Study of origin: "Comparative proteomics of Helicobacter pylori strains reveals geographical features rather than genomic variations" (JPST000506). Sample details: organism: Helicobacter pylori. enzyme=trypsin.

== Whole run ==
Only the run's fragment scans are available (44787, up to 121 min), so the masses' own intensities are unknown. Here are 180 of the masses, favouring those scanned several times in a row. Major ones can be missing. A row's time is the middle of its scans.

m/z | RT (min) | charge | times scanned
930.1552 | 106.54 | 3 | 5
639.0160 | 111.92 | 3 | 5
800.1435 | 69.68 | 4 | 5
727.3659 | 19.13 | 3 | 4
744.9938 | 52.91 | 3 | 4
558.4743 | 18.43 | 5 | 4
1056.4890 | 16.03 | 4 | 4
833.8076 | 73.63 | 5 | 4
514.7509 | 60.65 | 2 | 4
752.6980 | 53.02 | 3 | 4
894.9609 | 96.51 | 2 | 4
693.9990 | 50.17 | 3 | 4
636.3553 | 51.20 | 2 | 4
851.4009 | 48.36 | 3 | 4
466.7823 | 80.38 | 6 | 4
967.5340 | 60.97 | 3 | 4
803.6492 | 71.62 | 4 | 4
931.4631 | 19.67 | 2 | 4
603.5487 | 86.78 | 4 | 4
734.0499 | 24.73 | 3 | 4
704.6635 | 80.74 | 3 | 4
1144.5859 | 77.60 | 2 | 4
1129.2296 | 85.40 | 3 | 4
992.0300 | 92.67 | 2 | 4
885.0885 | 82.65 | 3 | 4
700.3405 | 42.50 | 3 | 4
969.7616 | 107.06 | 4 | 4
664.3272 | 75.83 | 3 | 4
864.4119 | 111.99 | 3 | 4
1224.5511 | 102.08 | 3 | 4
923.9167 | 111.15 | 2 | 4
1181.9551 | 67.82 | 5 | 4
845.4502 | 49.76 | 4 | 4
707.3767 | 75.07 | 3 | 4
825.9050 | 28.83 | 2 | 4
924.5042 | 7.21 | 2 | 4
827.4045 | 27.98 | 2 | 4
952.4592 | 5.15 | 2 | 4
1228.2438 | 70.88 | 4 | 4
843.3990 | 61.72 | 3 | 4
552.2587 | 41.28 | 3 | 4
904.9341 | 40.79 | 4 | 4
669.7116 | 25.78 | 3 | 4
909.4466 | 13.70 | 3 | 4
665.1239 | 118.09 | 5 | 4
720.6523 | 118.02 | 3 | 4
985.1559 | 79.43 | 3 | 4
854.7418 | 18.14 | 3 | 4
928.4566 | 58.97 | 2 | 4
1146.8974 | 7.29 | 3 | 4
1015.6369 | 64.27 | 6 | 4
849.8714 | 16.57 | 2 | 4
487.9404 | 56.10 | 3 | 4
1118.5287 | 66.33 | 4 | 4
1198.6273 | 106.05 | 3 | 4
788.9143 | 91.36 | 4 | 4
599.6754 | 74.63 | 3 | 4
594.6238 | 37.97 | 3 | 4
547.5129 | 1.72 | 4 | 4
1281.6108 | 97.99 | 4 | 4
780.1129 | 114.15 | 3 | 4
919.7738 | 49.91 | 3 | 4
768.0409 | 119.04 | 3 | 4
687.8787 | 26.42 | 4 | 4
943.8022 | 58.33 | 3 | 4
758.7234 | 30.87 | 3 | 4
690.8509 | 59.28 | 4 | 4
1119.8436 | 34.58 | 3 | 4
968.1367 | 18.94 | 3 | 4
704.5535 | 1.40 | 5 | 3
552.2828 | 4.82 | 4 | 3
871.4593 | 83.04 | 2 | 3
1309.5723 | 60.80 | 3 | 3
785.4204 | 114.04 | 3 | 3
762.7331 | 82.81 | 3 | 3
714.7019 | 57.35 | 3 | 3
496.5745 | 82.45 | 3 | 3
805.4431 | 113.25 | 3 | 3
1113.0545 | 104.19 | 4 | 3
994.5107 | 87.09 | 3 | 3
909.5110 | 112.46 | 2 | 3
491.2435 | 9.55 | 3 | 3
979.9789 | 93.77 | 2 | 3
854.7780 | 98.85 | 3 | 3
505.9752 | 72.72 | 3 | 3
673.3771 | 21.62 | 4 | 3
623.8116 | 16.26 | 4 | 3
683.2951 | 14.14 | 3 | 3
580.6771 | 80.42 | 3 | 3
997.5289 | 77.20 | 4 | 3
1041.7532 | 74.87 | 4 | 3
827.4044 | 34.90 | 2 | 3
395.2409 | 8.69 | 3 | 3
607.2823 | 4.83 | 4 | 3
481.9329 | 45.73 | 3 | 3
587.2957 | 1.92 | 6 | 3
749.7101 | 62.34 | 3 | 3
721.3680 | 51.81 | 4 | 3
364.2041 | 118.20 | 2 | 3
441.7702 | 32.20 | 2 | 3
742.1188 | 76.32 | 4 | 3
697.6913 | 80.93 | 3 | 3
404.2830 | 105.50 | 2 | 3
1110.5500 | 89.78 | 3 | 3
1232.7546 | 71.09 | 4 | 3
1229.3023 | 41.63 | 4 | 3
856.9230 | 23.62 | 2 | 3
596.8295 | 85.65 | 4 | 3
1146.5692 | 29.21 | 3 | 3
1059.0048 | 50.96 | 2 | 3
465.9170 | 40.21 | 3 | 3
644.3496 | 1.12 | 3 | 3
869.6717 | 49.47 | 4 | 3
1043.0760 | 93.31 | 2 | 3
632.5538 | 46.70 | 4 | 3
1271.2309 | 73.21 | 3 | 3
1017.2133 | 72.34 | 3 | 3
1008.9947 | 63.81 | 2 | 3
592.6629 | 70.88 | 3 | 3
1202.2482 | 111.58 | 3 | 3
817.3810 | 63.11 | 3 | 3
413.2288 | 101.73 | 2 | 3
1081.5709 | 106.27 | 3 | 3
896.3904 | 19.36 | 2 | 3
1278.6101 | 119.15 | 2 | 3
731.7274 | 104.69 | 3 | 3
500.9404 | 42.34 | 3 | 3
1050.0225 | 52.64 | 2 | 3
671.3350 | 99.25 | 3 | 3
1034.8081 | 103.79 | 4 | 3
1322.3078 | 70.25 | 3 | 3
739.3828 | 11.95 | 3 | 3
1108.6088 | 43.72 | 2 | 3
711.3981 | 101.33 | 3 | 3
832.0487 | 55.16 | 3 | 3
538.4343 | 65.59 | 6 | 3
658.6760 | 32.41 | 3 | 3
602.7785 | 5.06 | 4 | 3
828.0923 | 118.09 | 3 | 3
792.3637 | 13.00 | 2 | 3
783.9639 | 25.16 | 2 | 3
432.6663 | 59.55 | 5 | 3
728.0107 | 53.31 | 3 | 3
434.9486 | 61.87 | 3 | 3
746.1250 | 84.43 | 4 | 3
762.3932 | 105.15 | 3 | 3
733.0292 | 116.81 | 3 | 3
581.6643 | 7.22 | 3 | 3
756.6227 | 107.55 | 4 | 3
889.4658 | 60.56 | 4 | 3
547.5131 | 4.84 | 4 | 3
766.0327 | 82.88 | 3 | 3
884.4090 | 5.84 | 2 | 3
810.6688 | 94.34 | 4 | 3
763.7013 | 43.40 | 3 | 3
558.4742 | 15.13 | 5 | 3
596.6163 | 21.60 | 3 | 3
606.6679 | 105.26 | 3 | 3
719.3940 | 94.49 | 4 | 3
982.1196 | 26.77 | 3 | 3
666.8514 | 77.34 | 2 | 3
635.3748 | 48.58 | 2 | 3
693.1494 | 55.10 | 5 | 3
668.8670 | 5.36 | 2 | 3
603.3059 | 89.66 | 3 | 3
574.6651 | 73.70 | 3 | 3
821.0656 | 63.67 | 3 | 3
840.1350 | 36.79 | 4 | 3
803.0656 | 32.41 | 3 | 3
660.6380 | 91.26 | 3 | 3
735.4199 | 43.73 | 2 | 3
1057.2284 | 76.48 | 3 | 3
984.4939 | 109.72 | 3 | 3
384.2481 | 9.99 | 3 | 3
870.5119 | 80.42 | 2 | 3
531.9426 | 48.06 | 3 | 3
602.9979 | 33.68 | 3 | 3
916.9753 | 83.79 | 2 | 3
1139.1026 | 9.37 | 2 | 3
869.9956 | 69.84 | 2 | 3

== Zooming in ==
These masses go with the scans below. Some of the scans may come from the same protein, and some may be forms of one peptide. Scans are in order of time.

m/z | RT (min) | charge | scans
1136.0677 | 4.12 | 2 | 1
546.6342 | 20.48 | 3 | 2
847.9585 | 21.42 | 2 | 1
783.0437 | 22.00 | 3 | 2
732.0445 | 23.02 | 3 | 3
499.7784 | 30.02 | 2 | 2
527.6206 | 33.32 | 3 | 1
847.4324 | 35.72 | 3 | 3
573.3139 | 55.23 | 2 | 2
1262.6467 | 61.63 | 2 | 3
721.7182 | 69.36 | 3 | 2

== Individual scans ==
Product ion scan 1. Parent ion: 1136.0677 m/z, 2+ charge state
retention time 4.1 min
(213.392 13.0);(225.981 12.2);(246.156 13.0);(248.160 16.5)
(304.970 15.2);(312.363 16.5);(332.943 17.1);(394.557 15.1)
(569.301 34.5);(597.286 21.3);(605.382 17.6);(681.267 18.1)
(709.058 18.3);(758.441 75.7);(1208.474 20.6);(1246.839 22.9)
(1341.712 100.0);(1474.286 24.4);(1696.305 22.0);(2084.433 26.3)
Best match: SANSNLDLDPIGNAMPQTLATK, probability 0.60
Explained peaks:
(213.392 13.0) = unknown;(225.981 12.2) = unknown;(246.156 13.0) = unknown;(248.160 16.5) = y2
(304.970 15.2) = unknown;(312.363 16.5) = unknown;(332.943 17.1) = unknown;(394.557 15.1) = unknown
(569.301 34.5) = unknown;(597.286 21.3) = unknown;(605.382 17.6) = unknown;(681.267 18.1) = unknown
(709.058 18.3) = unknown;(758.441 75.7) = y7;(1208.474 20.6) = unknown;(1246.839 22.9) = unknown
(1341.712 100.0) = y13;(1474.286 24.4) = unknown;(1696.305 22.0) = unknown;(2084.433 26.3) = unknown

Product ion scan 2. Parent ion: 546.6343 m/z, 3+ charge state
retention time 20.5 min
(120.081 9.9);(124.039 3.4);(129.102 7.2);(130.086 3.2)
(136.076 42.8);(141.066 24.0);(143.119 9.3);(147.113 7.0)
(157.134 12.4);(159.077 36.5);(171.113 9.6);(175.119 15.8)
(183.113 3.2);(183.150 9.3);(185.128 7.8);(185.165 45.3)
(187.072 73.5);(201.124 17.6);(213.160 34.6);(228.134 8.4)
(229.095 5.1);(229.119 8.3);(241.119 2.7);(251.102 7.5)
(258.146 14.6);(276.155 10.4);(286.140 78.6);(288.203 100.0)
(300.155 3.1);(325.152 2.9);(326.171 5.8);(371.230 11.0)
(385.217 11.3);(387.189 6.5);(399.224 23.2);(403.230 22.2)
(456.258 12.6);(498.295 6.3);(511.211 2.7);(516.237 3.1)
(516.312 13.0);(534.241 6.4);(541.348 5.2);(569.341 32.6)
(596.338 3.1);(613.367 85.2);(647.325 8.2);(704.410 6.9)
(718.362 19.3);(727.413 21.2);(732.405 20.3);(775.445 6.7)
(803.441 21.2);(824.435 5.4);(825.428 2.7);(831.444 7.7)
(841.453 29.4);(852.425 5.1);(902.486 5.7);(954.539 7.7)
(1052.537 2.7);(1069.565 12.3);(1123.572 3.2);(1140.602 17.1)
Best match: GEVIVADINNPLDLR, probability 0.90; GEVVIADINNPLDLR, probability 0.05
The evidence is split between these peptides.
Explained peaks for the leading candidate:
(120.081 9.9) = unknown;(124.039 3.4) = unknown;(129.102 7.2) = unknown;(130.086 3.2) = unknown
(136.076 42.8) = unknown;(141.066 24.0) = unknown;(143.119 9.3) = VA-CO internal;(147.113 7.0) = unknown
(157.134 12.4) = unknown;(159.077 36.5) = a2;(171.113 9.6) = VA internal;(175.119 15.8) = y1
(183.113 3.2) = unknown;(183.150 9.3) = unknown;(185.128 7.8) = unknown;(185.165 45.3) = VI-CO internal
(187.072 73.5) = b2;(201.124 17.6) = EV-CO internal;(213.160 34.6) = VI internal;(228.134 8.4) = IN internal
(229.095 5.1) = NN internal;(229.119 8.3) = EV internal;(241.119 2.7) = unknown;(251.102 7.5) = unknown
(258.146 14.6) = a3;(276.155 10.4) = unknown;(286.140 78.6) = b3;(288.203 100.0) = y2
(300.155 3.1) = ADI internal;(325.152 2.9) = unknown;(326.171 5.8) = PLD internal;(371.230 11.0) = a4
(385.217 11.3) = y3-H2O;(387.189 6.5) = unknown;(399.224 23.2) = b4;(403.230 22.2) = y3
(456.258 12.6) = unknown;(498.295 6.3) = b5;(511.211 2.7) = unknown;(516.237 3.1) = unknown
(516.312 13.0) = y4;(534.241 6.4) = unknown;(541.348 5.2) = unknown;(569.341 32.6) = unknown
(596.338 3.1) = y5-NH3;(613.367 85.2) = y5;(647.325 8.2) = unknown;(704.410 6.9) = unknown
(718.362 19.3) = unknown;(727.413 21.2) = y6;(732.405 20.3) = unknown;(775.445 6.7) = unknown
(803.441 21.2) = unknown;(824.435 5.4) = y7-NH3;(825.428 2.7) = unknown;(831.444 7.7) = unknown
(841.453 29.4) = y7;(852.425 5.1) = unknown;(902.486 5.7) = unknown;(954.539 7.7) = y8
(1052.537 2.7) = y9-NH3;(1069.565 12.3) = y9;(1123.572 3.2) = y10-NH3;(1140.602 17.1) = y10
Probable second peptide in the scan: RLDALYALALEEEK [z=3] - 147.113 y1 | 276.155 y2 | 456.258 b4 | 534.241 y4 | 569.341 b5 | 647.325 y5 | 718.362 y6 | 732.405 b6 | 803.441 b7 | 831.444 y7 | 902.486 y8

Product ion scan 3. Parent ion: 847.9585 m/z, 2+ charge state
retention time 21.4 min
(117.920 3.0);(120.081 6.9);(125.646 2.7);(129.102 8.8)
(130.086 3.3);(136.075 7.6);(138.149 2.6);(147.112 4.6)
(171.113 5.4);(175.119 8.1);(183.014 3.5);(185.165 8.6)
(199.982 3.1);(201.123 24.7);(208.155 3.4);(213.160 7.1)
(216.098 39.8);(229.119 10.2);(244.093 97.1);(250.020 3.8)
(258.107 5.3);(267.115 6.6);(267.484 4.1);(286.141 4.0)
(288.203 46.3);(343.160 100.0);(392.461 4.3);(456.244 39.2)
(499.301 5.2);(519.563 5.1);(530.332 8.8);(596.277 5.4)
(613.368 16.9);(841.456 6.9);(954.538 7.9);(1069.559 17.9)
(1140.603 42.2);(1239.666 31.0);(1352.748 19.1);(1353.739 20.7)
Relative to scan 2, this peptide measures about 57.02 Da heavier. Shared peaks include scan 2's y1, y2, y5, y7, y8, y9 and y10. Shifted by that mass: that scan's b2 to 244.093, b3 to 343.160, b4 to 456.244.
Best match: (+57.02)-GEVIVADINNPLDLR, probability 0.70
Explained peaks:
(117.920 3.0) = unknown;(120.081 6.9) = unknown;(125.646 2.7) = unknown;(129.102 8.8) = unknown
(130.086 3.3) = unknown;(136.075 7.6) = unknown;(138.149 2.6) = unknown;(147.112 4.6) = unknown
(171.113 5.4) = VA internal;(175.119 8.1) = y1;(183.014 3.5) = unknown;(185.165 8.6) = VI-CO internal
(199.982 3.1) = unknown;(201.123 24.7) = EV-CO internal;(208.155 3.4) = unknown;(213.160 7.1) = VI internal
(216.098 39.8) = a2;(229.119 10.2) = EV internal;(244.093 97.1) = b2;(250.020 3.8) = unknown
(258.107 5.3) = unknown;(267.115 6.6) = unknown;(267.484 4.1) = unknown;(286.141 4.0) = VAD internal
(288.203 46.3) = y2;(343.160 100.0) = b3;(392.461 4.3) = unknown;(456.244 39.2) = b4
(499.301 5.2) = unknown;(519.563 5.1) = unknown;(530.332 8.8) = unknown;(596.277 5.4) = unknown
(613.368 16.9) = y5;(841.456 6.9) = y7;(954.538 7.9) = y8;(1069.559 17.9) = y9
(1140.603 42.2) = y10;(1239.666 31.0) = y11;(1352.748 19.1) = y12;(1353.739 20.7) = unknown

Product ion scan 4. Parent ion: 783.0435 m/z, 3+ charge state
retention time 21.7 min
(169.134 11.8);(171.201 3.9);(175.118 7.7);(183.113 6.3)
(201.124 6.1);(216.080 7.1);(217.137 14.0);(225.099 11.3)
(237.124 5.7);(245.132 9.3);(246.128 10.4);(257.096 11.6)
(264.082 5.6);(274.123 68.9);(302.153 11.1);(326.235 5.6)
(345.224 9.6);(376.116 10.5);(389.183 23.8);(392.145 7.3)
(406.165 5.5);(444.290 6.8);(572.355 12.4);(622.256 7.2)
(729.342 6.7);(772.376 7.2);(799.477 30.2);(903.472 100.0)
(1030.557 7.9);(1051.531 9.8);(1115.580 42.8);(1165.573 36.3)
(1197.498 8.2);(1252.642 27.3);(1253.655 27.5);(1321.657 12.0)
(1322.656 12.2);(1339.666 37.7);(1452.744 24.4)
Best match: LC(+57.02)MDEFVLSHSNDNIQVGLR, probability 0.99
Explained peaks:
(169.134 11.8) = unknown;(171.201 3.9) = unknown;(175.118 7.7) = y1;(183.113 6.3) = LS-H2O internal
(201.124 6.1) = LS internal;(216.080 7.1) = unknown;(217.137 14.0) = unknown;(225.099 11.3) = SH internal
(237.124 5.7) = unknown;(245.132 9.3) = unknown;(246.128 10.4) = a2;(257.096 11.6) = unknown
(264.082 5.6) = unknown;(274.123 68.9) = b2;(302.153 11.1) = unknown;(326.235 5.6) = unknown
(345.224 9.6) = y3;(376.116 10.5) = MDE internal;(389.183 23.8) = unknown;(392.145 7.3) = DEF internal
(406.165 5.5) = unknown;(444.290 6.8) = y4;(572.355 12.4) = y5;(622.256 7.2) = unknown
(729.342 6.7) = unknown;(772.376 7.2) = unknown;(799.477 30.2) = y7;(903.472 100.0) = unknown
(1030.557 7.9) = unknown;(1051.531 9.8) = unknown;(1115.580 42.8) = y10;(1165.573 36.3) = unknown
(1197.498 8.2) = unknown;(1252.642 27.3) = y11;(1253.655 27.5) = y11 isotope;(1321.657 12.0) = y12-H2O
(1322.656 12.2) = y12-NH3;(1339.666 37.7) = y12;(1452.744 24.4) = y13

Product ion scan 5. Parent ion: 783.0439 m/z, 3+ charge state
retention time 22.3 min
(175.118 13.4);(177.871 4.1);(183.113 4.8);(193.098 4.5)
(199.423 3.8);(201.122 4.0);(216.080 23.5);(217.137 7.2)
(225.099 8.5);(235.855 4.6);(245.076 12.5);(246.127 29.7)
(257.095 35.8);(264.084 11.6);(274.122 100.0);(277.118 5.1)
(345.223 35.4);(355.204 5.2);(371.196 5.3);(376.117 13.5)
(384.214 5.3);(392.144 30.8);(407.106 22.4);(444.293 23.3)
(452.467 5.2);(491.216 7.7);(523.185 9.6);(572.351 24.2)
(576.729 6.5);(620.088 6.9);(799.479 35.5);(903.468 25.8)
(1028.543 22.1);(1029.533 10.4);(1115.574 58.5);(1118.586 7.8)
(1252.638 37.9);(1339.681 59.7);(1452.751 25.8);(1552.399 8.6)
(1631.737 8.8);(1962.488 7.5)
The same precursor as scan 4. Recurring here: that scan's y3, y4, y5, y7, y10, y11, y12 and y13.
Best match: LC(+57.02)MDEFVLSHSNDNIQVGLR, probability 0.99
Explained peaks:
(175.118 13.4) = y1;(177.871 4.1) = unknown;(183.113 4.8) = LS-H2O internal;(193.098 4.5) = unknown
(199.423 3.8) = unknown;(201.122 4.0) = LS internal;(216.080 23.5) = unknown;(217.137 7.2) = unknown
(225.099 8.5) = SH internal;(235.855 4.6) = unknown;(245.076 12.5) = DE internal;(246.127 29.7) = a2
(257.095 35.8) = unknown;(264.084 11.6) = unknown;(274.122 100.0) = b2;(277.118 5.1) = EF internal
(345.223 35.4) = y3;(355.204 5.2) = unknown;(371.196 5.3) = unknown;(376.117 13.5) = MDE internal
(384.214 5.3) = unknown;(392.144 30.8) = DEF internal;(407.106 22.4) = C(+57.02)MD internal;(444.293 23.3) = y4
(452.467 5.2) = unknown;(491.216 7.7) = DEFV internal;(523.185 9.6) = MDEF internal;(572.351 24.2) = y5
(576.729 6.5) = unknown;(620.088 6.9) = unknown;(799.479 35.5) = y7;(903.468 25.8) = unknown
(1028.543 22.1) = y9;(1029.533 10.4) = unknown;(1115.574 58.5) = y10;(1118.586 7.8) = unknown
(1252.638 37.9) = y11;(1339.681 59.7) = y12;(1452.751 25.8) = y13;(1552.399 8.6) = unknown
(1631.737 8.8) = unknown;(1962.488 7.5) = unknown

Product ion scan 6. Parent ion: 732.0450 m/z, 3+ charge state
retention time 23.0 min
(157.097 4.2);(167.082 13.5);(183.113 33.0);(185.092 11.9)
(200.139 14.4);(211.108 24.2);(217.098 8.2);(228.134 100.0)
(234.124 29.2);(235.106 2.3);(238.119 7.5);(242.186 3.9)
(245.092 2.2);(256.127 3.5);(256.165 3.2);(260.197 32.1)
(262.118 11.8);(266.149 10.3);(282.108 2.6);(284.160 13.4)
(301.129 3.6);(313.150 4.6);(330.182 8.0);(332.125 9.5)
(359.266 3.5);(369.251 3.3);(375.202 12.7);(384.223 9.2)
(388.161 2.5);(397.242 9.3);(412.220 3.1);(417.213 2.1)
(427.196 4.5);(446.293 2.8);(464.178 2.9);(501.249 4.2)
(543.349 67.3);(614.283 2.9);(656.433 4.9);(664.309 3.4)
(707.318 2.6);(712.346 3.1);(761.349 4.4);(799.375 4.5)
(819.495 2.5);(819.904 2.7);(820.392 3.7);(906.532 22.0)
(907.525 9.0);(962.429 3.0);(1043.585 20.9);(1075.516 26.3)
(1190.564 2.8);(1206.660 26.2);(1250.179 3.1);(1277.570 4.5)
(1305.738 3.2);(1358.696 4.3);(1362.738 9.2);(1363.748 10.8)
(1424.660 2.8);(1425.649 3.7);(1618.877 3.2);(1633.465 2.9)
Best match: INFSDPSAGVYHSYIPSVLK, probability 0.99
Explained peaks:
(157.097 4.2) = GV internal;(167.082 13.5) = PS-H2O internal;(183.113 33.0) = unknown;(185.092 11.9) = PS internal
(200.139 14.4) = a2;(211.108 24.2) = b2-NH3;(217.098 8.2) = FS-H2O internal;(228.134 100.0) = b2
(234.124 29.2) = NF-CO internal;(235.106 2.3) = FS internal;(238.119 7.5) = PSA-H2O internal;(242.186 3.9) = y2-H2O
(245.092 2.2) = unknown;(256.127 3.5) = PSA internal;(256.165 3.2) = unknown;(260.197 32.1) = y2
(262.118 11.8) = NF internal;(266.149 10.3) = PSV-H2O internal;(282.108 2.6) = unknown;(284.160 13.4) = PSV internal
(301.129 3.6) = YH internal;(313.150 4.6) = PSAG internal;(330.182 8.0) = unknown;(332.125 9.5) = unknown
(359.266 3.5) = y3;(369.251 3.3) = unknown;(375.202 12.7) = b3;(384.223 9.2) = unknown
(388.161 2.5) = YHS internal;(397.242 9.3) = IPSV internal;(412.220 3.1) = PSAGV internal;(417.213 2.1) = unknown
(427.196 4.5) = unknown;(446.293 2.8) = y4;(464.178 2.9) = NFSD internal;(501.249 4.2) = HSYI internal
(543.349 67.3) = y5;(614.283 2.9) = unknown;(656.433 4.9) = y6;(664.309 3.4) = unknown
(707.318 2.6) = unknown;(712.346 3.1) = unknown;(761.349 4.4) = b7;(799.375 4.5) = unknown
(819.495 2.5) = y7;(819.904 2.7) = unknown;(820.392 3.7) = unknown;(906.532 22.0) = y8
(907.525 9.0) = unknown;(962.429 3.0) = unknown;(1043.585 20.9) = y9;(1075.516 26.3) = unknown
(1190.564 2.8) = unknown;(1206.660 26.2) = y10;(1250.179 3.1) = unknown;(1277.570 4.5) = unknown
(1305.738 3.2) = unknown;(1358.696 4.3) = unknown;(1362.738 9.2) = y12;(1363.748 10.8) = y12 isotope
(1424.660 2.8) = unknown;(1425.649 3.7) = unknown;(1618.877 3.2) = unknown;(1633.465 2.9) = unknown

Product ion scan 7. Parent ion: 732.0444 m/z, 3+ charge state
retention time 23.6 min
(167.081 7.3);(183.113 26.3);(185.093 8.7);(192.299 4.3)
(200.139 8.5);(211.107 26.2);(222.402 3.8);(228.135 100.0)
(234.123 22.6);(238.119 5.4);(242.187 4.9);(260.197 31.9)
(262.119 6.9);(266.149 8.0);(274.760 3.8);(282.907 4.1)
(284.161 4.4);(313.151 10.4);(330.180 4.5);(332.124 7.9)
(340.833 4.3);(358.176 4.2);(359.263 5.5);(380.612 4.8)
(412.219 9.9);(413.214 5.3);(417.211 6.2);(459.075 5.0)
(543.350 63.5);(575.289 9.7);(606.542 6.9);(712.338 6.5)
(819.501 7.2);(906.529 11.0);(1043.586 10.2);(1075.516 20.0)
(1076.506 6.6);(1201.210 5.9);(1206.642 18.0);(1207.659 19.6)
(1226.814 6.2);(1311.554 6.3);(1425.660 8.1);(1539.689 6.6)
Same precursor as scan 6. The peaks in common include that scan's b2, y2, y3, y5, y7, y8, y9 and y10.
Best match: INFSDPSAGVYHSYIPSVLK, probability 0.90
Explained peaks:
(167.081 7.3) = PS-H2O internal;(183.113 26.3) = unknown;(185.093 8.7) = PS internal;(192.299 4.3) = unknown
(200.139 8.5) = a2;(211.107 26.2) = b2-NH3;(222.402 3.8) = unknown;(228.135 100.0) = b2
(234.123 22.6) = NF-CO internal;(238.119 5.4) = unknown;(242.187 4.9) = y2-H2O;(260.197 31.9) = y2
(262.119 6.9) = NF internal;(266.149 8.0) = PSV-H2O internal;(274.760 3.8) = unknown;(282.907 4.1) = unknown
(284.161 4.4) = PSV internal;(313.151 10.4) = PSAG internal;(330.180 4.5) = unknown;(332.124 7.9) = unknown
(340.833 4.3) = unknown;(358.176 4.2) = b3-NH3;(359.263 5.5) = y3;(380.612 4.8) = unknown
(412.219 9.9) = PSAGV internal;(413.214 5.3) = unknown;(417.211 6.2) = unknown;(459.075 5.0) = unknown
(543.350 63.5) = y5;(575.289 9.7) = unknown;(606.542 6.9) = unknown;(712.338 6.5) = unknown
(819.501 7.2) = y7;(906.529 11.0) = y8;(1043.586 10.2) = y9;(1075.516 20.0) = unknown
(1076.506 6.6) = unknown;(1201.210 5.9) = unknown;(1206.642 18.0) = y10;(1207.659 19.6) = unknown
(1226.814 6.2) = unknown;(1311.554 6.3) = unknown;(1425.660 8.1) = unknown;(1539.689 6.6) = unknown

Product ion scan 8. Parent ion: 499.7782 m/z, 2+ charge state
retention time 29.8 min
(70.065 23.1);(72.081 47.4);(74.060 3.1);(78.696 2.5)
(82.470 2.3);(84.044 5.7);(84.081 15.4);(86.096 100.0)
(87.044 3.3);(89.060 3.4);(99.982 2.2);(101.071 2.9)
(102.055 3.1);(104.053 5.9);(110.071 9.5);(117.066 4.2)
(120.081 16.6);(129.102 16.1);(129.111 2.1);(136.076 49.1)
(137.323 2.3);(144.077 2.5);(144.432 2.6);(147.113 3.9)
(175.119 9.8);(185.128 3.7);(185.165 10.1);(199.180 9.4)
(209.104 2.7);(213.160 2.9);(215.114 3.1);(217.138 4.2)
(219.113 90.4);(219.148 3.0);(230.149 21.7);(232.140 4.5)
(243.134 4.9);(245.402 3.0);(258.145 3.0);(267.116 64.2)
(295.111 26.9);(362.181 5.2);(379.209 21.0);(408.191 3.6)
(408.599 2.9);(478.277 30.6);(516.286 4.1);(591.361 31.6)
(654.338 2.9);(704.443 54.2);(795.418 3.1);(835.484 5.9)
Best match: YMLLVFGR, probability 0.99
Explained peaks:
(70.065 23.1) = unknown;(72.081 47.4) = V immonium;(74.060 3.1) = unknown;(78.696 2.5) = unknown
(82.470 2.3) = unknown;(84.044 5.7) = unknown;(84.081 15.4) = unknown;(86.096 100.0) = L/I immonium
(87.044 3.3) = unknown;(89.060 3.4) = unknown;(99.982 2.2) = unknown;(101.071 2.9) = unknown
(102.055 3.1) = unknown;(104.053 5.9) = M immonium;(110.071 9.5) = unknown;(117.066 4.2) = unknown
(120.081 16.6) = F immonium;(129.102 16.1) = unknown;(129.111 2.1) = unknown;(136.076 49.1) = Y immonium
(137.323 2.3) = unknown;(144.077 2.5) = unknown;(144.432 2.6) = unknown;(147.113 3.9) = unknown
(175.119 9.8) = y1;(185.128 3.7) = unknown;(185.165 10.1) = LV-CO internal;(199.180 9.4) = unknown
(209.104 2.7) = unknown;(213.160 2.9) = LV internal;(215.114 3.1) = y2-NH3;(217.138 4.2) = unknown
(219.113 90.4) = unknown;(219.148 3.0) = unknown;(230.149 21.7) = unknown;(232.140 4.5) = y2
(243.134 4.9) = unknown;(245.402 3.0) = unknown;(258.145 3.0) = unknown;(267.116 64.2) = a2
(295.111 26.9) = b2;(362.181 5.2) = y3-NH3;(379.209 21.0) = y3;(408.191 3.6) = b3
(408.599 2.9) = unknown;(478.277 30.6) = y4;(516.286 4.1) = unknown;(591.361 31.6) = y5
(654.338 2.9) = unknown;(704.443 54.2) = y6;(795.418 3.1) = unknown;(835.484 5.9) = y7

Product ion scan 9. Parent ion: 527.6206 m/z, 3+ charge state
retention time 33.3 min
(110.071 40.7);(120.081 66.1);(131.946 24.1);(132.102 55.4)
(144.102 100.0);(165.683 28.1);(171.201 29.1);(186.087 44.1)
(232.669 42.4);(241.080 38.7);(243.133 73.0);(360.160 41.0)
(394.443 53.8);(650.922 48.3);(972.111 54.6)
Best match: NAILANHITLMQEL, probability 0.60
Explained peaks:
(110.071 40.7) = H immonium;(120.081 66.1) = unknown;(131.946 24.1) = unknown;(132.102 55.4) = y1
(144.102 100.0) = unknown;(165.683 28.1) = unknown;(171.201 29.1) = unknown;(186.087 44.1) = b2
(232.669 42.4) = unknown;(241.080 38.7) = unknown;(243.133 73.0) = y2-H2O;(360.160 41.0) = unknown
(394.443 53.8) = unknown;(650.922 48.3) = unknown;(972.111 54.6) = unknown

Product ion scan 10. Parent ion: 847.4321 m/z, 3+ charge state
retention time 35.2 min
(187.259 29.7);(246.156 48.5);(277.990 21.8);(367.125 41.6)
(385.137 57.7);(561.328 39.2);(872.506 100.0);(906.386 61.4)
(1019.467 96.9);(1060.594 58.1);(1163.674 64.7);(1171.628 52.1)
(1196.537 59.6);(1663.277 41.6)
Best match: M(+15.99)STEELAQIYAVQSTPTIVLSDK, probability 0.60
Explained peaks:
(187.259 29.7) = unknown;(246.156 48.5) = unknown;(277.990 21.8) = unknown;(367.125 41.6) = unknown
(385.137 57.7) = unknown;(561.328 39.2) = y5;(872.506 100.0) = y8;(906.386 61.4) = b8
(1019.467 96.9) = b9;(1060.594 58.1) = y10;(1163.674 64.7) = unknown;(1171.628 52.1) = y11-NH3
(1196.537 59.6) = unknown;(1663.277 41.6) = unknown

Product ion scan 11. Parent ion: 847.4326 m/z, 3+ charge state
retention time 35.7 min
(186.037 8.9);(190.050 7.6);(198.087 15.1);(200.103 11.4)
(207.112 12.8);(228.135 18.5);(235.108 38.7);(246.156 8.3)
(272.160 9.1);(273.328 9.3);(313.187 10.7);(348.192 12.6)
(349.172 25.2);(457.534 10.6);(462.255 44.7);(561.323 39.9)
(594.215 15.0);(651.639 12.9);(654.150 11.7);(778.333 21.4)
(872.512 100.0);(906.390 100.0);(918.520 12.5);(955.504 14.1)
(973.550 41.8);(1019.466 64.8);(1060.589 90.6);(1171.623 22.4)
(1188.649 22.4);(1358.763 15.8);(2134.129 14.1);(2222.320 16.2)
Best match: M(+15.99)STEELAQIYAVQSTPTIVLSDK, probability 0.99
Explained peaks:
(186.037 8.9) = unknown;(190.050 7.6) = unknown;(198.087 15.1) = unknown;(200.103 11.4) = AQ internal
(207.112 12.8) = YA-CO internal;(228.135 18.5) = VQ internal;(235.108 38.7) = YA internal;(246.156 8.3) = unknown
(272.160 9.1) = y5-H2O++;(273.328 9.3) = unknown;(313.187 10.7) = LAQ internal;(348.192 12.6) = IYA internal
(349.172 25.2) = y3;(457.534 10.6) = unknown;(462.255 44.7) = y4;(561.323 39.9) = y5
(594.215 15.0) = b5;(651.639 12.9) = unknown;(654.150 11.7) = unknown;(778.333 21.4) = b7
(872.512 100.0) = y8;(906.390 100.0) = b8;(918.520 12.5) = unknown;(955.504 14.1) = unknown
(973.550 41.8) = y9;(1019.466 64.8) = b9;(1060.589 90.6) = y10;(1171.623 22.4) = y11-NH3
(1188.649 22.4) = y11;(1358.763 15.8) = y13;(2134.129 14.1) = unknown;(2222.320 16.2) = unknown

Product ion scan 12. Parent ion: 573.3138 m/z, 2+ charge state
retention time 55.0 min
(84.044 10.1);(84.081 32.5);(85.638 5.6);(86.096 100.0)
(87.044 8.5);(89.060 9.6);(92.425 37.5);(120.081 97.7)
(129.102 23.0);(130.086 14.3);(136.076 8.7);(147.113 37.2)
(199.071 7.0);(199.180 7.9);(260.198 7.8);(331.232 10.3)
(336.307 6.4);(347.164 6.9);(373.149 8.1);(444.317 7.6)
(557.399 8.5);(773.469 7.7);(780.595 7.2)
Best match: (-17.03)-QNFSEIIALK, probability 0.99
Explained peaks:
(84.044 10.1) = a1;(84.081 32.5) = K-NH3 immonium;(85.638 5.6) = unknown;(86.096 100.0) = L/I immonium
(87.044 8.5) = unknown;(89.060 9.6) = unknown;(92.425 37.5) = unknown;(120.081 97.7) = F immonium
(129.102 23.0) = y1-H2O;(130.086 14.3) = y1-NH3;(136.076 8.7) = unknown;(147.113 37.2) = y1
(199.071 7.0) = unknown;(199.180 7.9) = unknown;(260.198 7.8) = y2;(331.232 10.3) = y3
(336.307 6.4) = unknown;(347.164 6.9) = unknown;(373.149 8.1) = b3;(444.317 7.6) = y4
(557.399 8.5) = y5;(773.469 7.7) = y7;(780.595 7.2) = unknown

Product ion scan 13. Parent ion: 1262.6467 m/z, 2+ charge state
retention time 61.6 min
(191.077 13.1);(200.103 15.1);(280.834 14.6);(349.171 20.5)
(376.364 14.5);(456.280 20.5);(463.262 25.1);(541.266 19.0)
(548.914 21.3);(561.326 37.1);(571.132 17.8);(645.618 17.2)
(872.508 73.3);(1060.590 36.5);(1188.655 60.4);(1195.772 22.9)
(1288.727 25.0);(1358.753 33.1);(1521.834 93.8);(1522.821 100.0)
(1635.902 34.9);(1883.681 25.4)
Relative to scan 11, this peptide measures about 16.00 Da lighter. Shared peaks include that scan's y3, y5, y8, y10, y11 and y13.
Best match: MSTEELAQIYAVQSTPTIVLSDK, probability 0.90
Explained peaks:
(191.077 13.1) = unknown;(200.103 15.1) = AQ internal;(280.834 14.6) = unknown;(349.171 20.5) = y3
(376.364 14.5) = unknown;(456.280 20.5) = unknown;(463.262 25.1) = unknown;(541.266 19.0) = unknown
(548.914 21.3) = unknown;(561.326 37.1) = y5;(571.132 17.8) = unknown;(645.618 17.2) = unknown
(872.508 73.3) = y8;(1060.590 36.5) = y10;(1188.655 60.4) = y11;(1195.772 22.9) = unknown
(1288.727 25.0) = unknown;(1358.753 33.1) = y13;(1521.834 93.8) = y14;(1522.821 100.0) = unknown
(1635.902 34.9) = unknown;(1883.681 25.4) = unknown

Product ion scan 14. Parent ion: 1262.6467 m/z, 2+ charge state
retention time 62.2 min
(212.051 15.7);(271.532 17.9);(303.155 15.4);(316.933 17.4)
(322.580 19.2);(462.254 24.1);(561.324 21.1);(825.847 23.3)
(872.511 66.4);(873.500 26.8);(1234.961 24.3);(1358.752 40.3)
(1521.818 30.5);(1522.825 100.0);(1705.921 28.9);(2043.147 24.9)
The same precursor as scan 13. Shared peaks include scan 13's y5, y8, y13 and y14.
Best match: MSTEELAQIYAVQSTPTIVLSDK, probability 0.60
Explained peaks:
(212.051 15.7) = unknown;(271.532 17.9) = unknown;(303.155 15.4) = unknown;(316.933 17.4) = unknown
(322.580 19.2) = unknown;(462.254 24.1) = y4;(561.324 21.1) = y5;(825.847 23.3) = unknown
(872.511 66.4) = y8;(873.500 26.8) = unknown;(1234.961 24.3) = unknown;(1358.752 40.3) = y13
(1521.818 30.5) = y14;(1522.825 100.0) = unknown;(1705.921 28.9) = unknown;(2043.147 24.9) = unknown

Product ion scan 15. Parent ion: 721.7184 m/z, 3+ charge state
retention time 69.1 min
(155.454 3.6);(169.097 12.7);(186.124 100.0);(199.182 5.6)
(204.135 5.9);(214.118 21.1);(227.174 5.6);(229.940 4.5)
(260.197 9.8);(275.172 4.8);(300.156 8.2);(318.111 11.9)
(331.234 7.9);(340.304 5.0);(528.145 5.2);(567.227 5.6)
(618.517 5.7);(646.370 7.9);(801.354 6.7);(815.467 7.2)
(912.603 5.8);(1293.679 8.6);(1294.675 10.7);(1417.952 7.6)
Best match: NVMGELLIKDDAFASEVALK, probability 0.90
Explained peaks:
(155.454 3.6) = unknown;(169.097 12.7) = unknown;(186.124 100.0) = a2;(199.182 5.6) = LL-CO internal
(204.135 5.9) = unknown;(214.118 21.1) = b2;(227.174 5.6) = LL internal;(229.940 4.5) = unknown
(260.197 9.8) = y2;(275.172 4.8) = unknown;(300.156 8.2) = GEL internal;(318.111 11.9) = MGE internal
(331.234 7.9) = y3;(340.304 5.0) = unknown;(528.145 5.2) = unknown;(567.227 5.6) = unknown
(618.517 5.7) = unknown;(646.370 7.9) = y6;(801.354 6.7) = unknown;(815.467 7.2) = unknown
(912.603 5.8) = unknown;(1293.679 8.6) = y12;(1294.675 10.7) = y12 isotope;(1417.952 7.6) = unknown

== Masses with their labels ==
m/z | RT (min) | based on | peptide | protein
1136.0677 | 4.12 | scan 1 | SANSNLDLDPIGNAMPQTLATK (uncertain) | a variant or close relative of Uncharacterized protein (A0A496H341), if the peptide is right
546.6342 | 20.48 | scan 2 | GEVIVADINNPLDLR | rfaD
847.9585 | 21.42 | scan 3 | (+57.02)-GEVIVADINNPLDLR (uncertain) | rfaD, if the peptide is right
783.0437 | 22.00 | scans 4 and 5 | LC(+57.02)MDEFVLSHSNDNIQVGLR | rfaD
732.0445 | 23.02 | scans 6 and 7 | INFSDPSAGVYHSYIPSVLK | Uncharacterized protein (A0A496H341)
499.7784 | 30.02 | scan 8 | YMLLVFGR | Thioredoxin fold domain-containing protein (A0A0L0PRJ9)
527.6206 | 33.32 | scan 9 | NAILANHITLMQEL (uncertain) | Uncharacterized protein (A0A496H341), if the peptide is right
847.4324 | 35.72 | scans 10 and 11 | M(+15.99)STEELAQIYAVQSTPTIVLSDK | Thioredoxin fold domain-containing protein (A0A0L0PRJ9)
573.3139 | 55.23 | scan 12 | (-17.03)-QNFSEIIALK | ftsX
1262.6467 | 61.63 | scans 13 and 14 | MSTEELAQIYAVQSTPTIVLSDK | Thioredoxin fold domain-containing protein (A0A0L0PRJ9)
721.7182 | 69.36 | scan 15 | NVMGELLIKDDAFASEVALK | Uncharacterized protein (A0A496H341)

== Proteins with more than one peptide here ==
- Scans 2, 4 and 5: 2 peptides of ADP-glyceromanno-heptose 6-epimerase (rfaD, A0AAE7AQV4). These scans cover residues 70-84 and 166-185 of its 330 residues. Scan 3 may belong here too.
- Scans 6, 7 and 15: 2 peptides of Uncharacterized protein (DD751_05510, A0A496H341). These scans cover residues 105-124 and 136-155 of its 362 residues. Scans 1 and 9 may belong here too.
- Scans 8, 11 and 13: 2 peptides of Thioredoxin fold domain-containing protein (F7218_06865, A0A0L0PRJ9). These scans cover residues 79-86 and 143-165 of its 223 residues. Scans 10 and 14 may belong here too.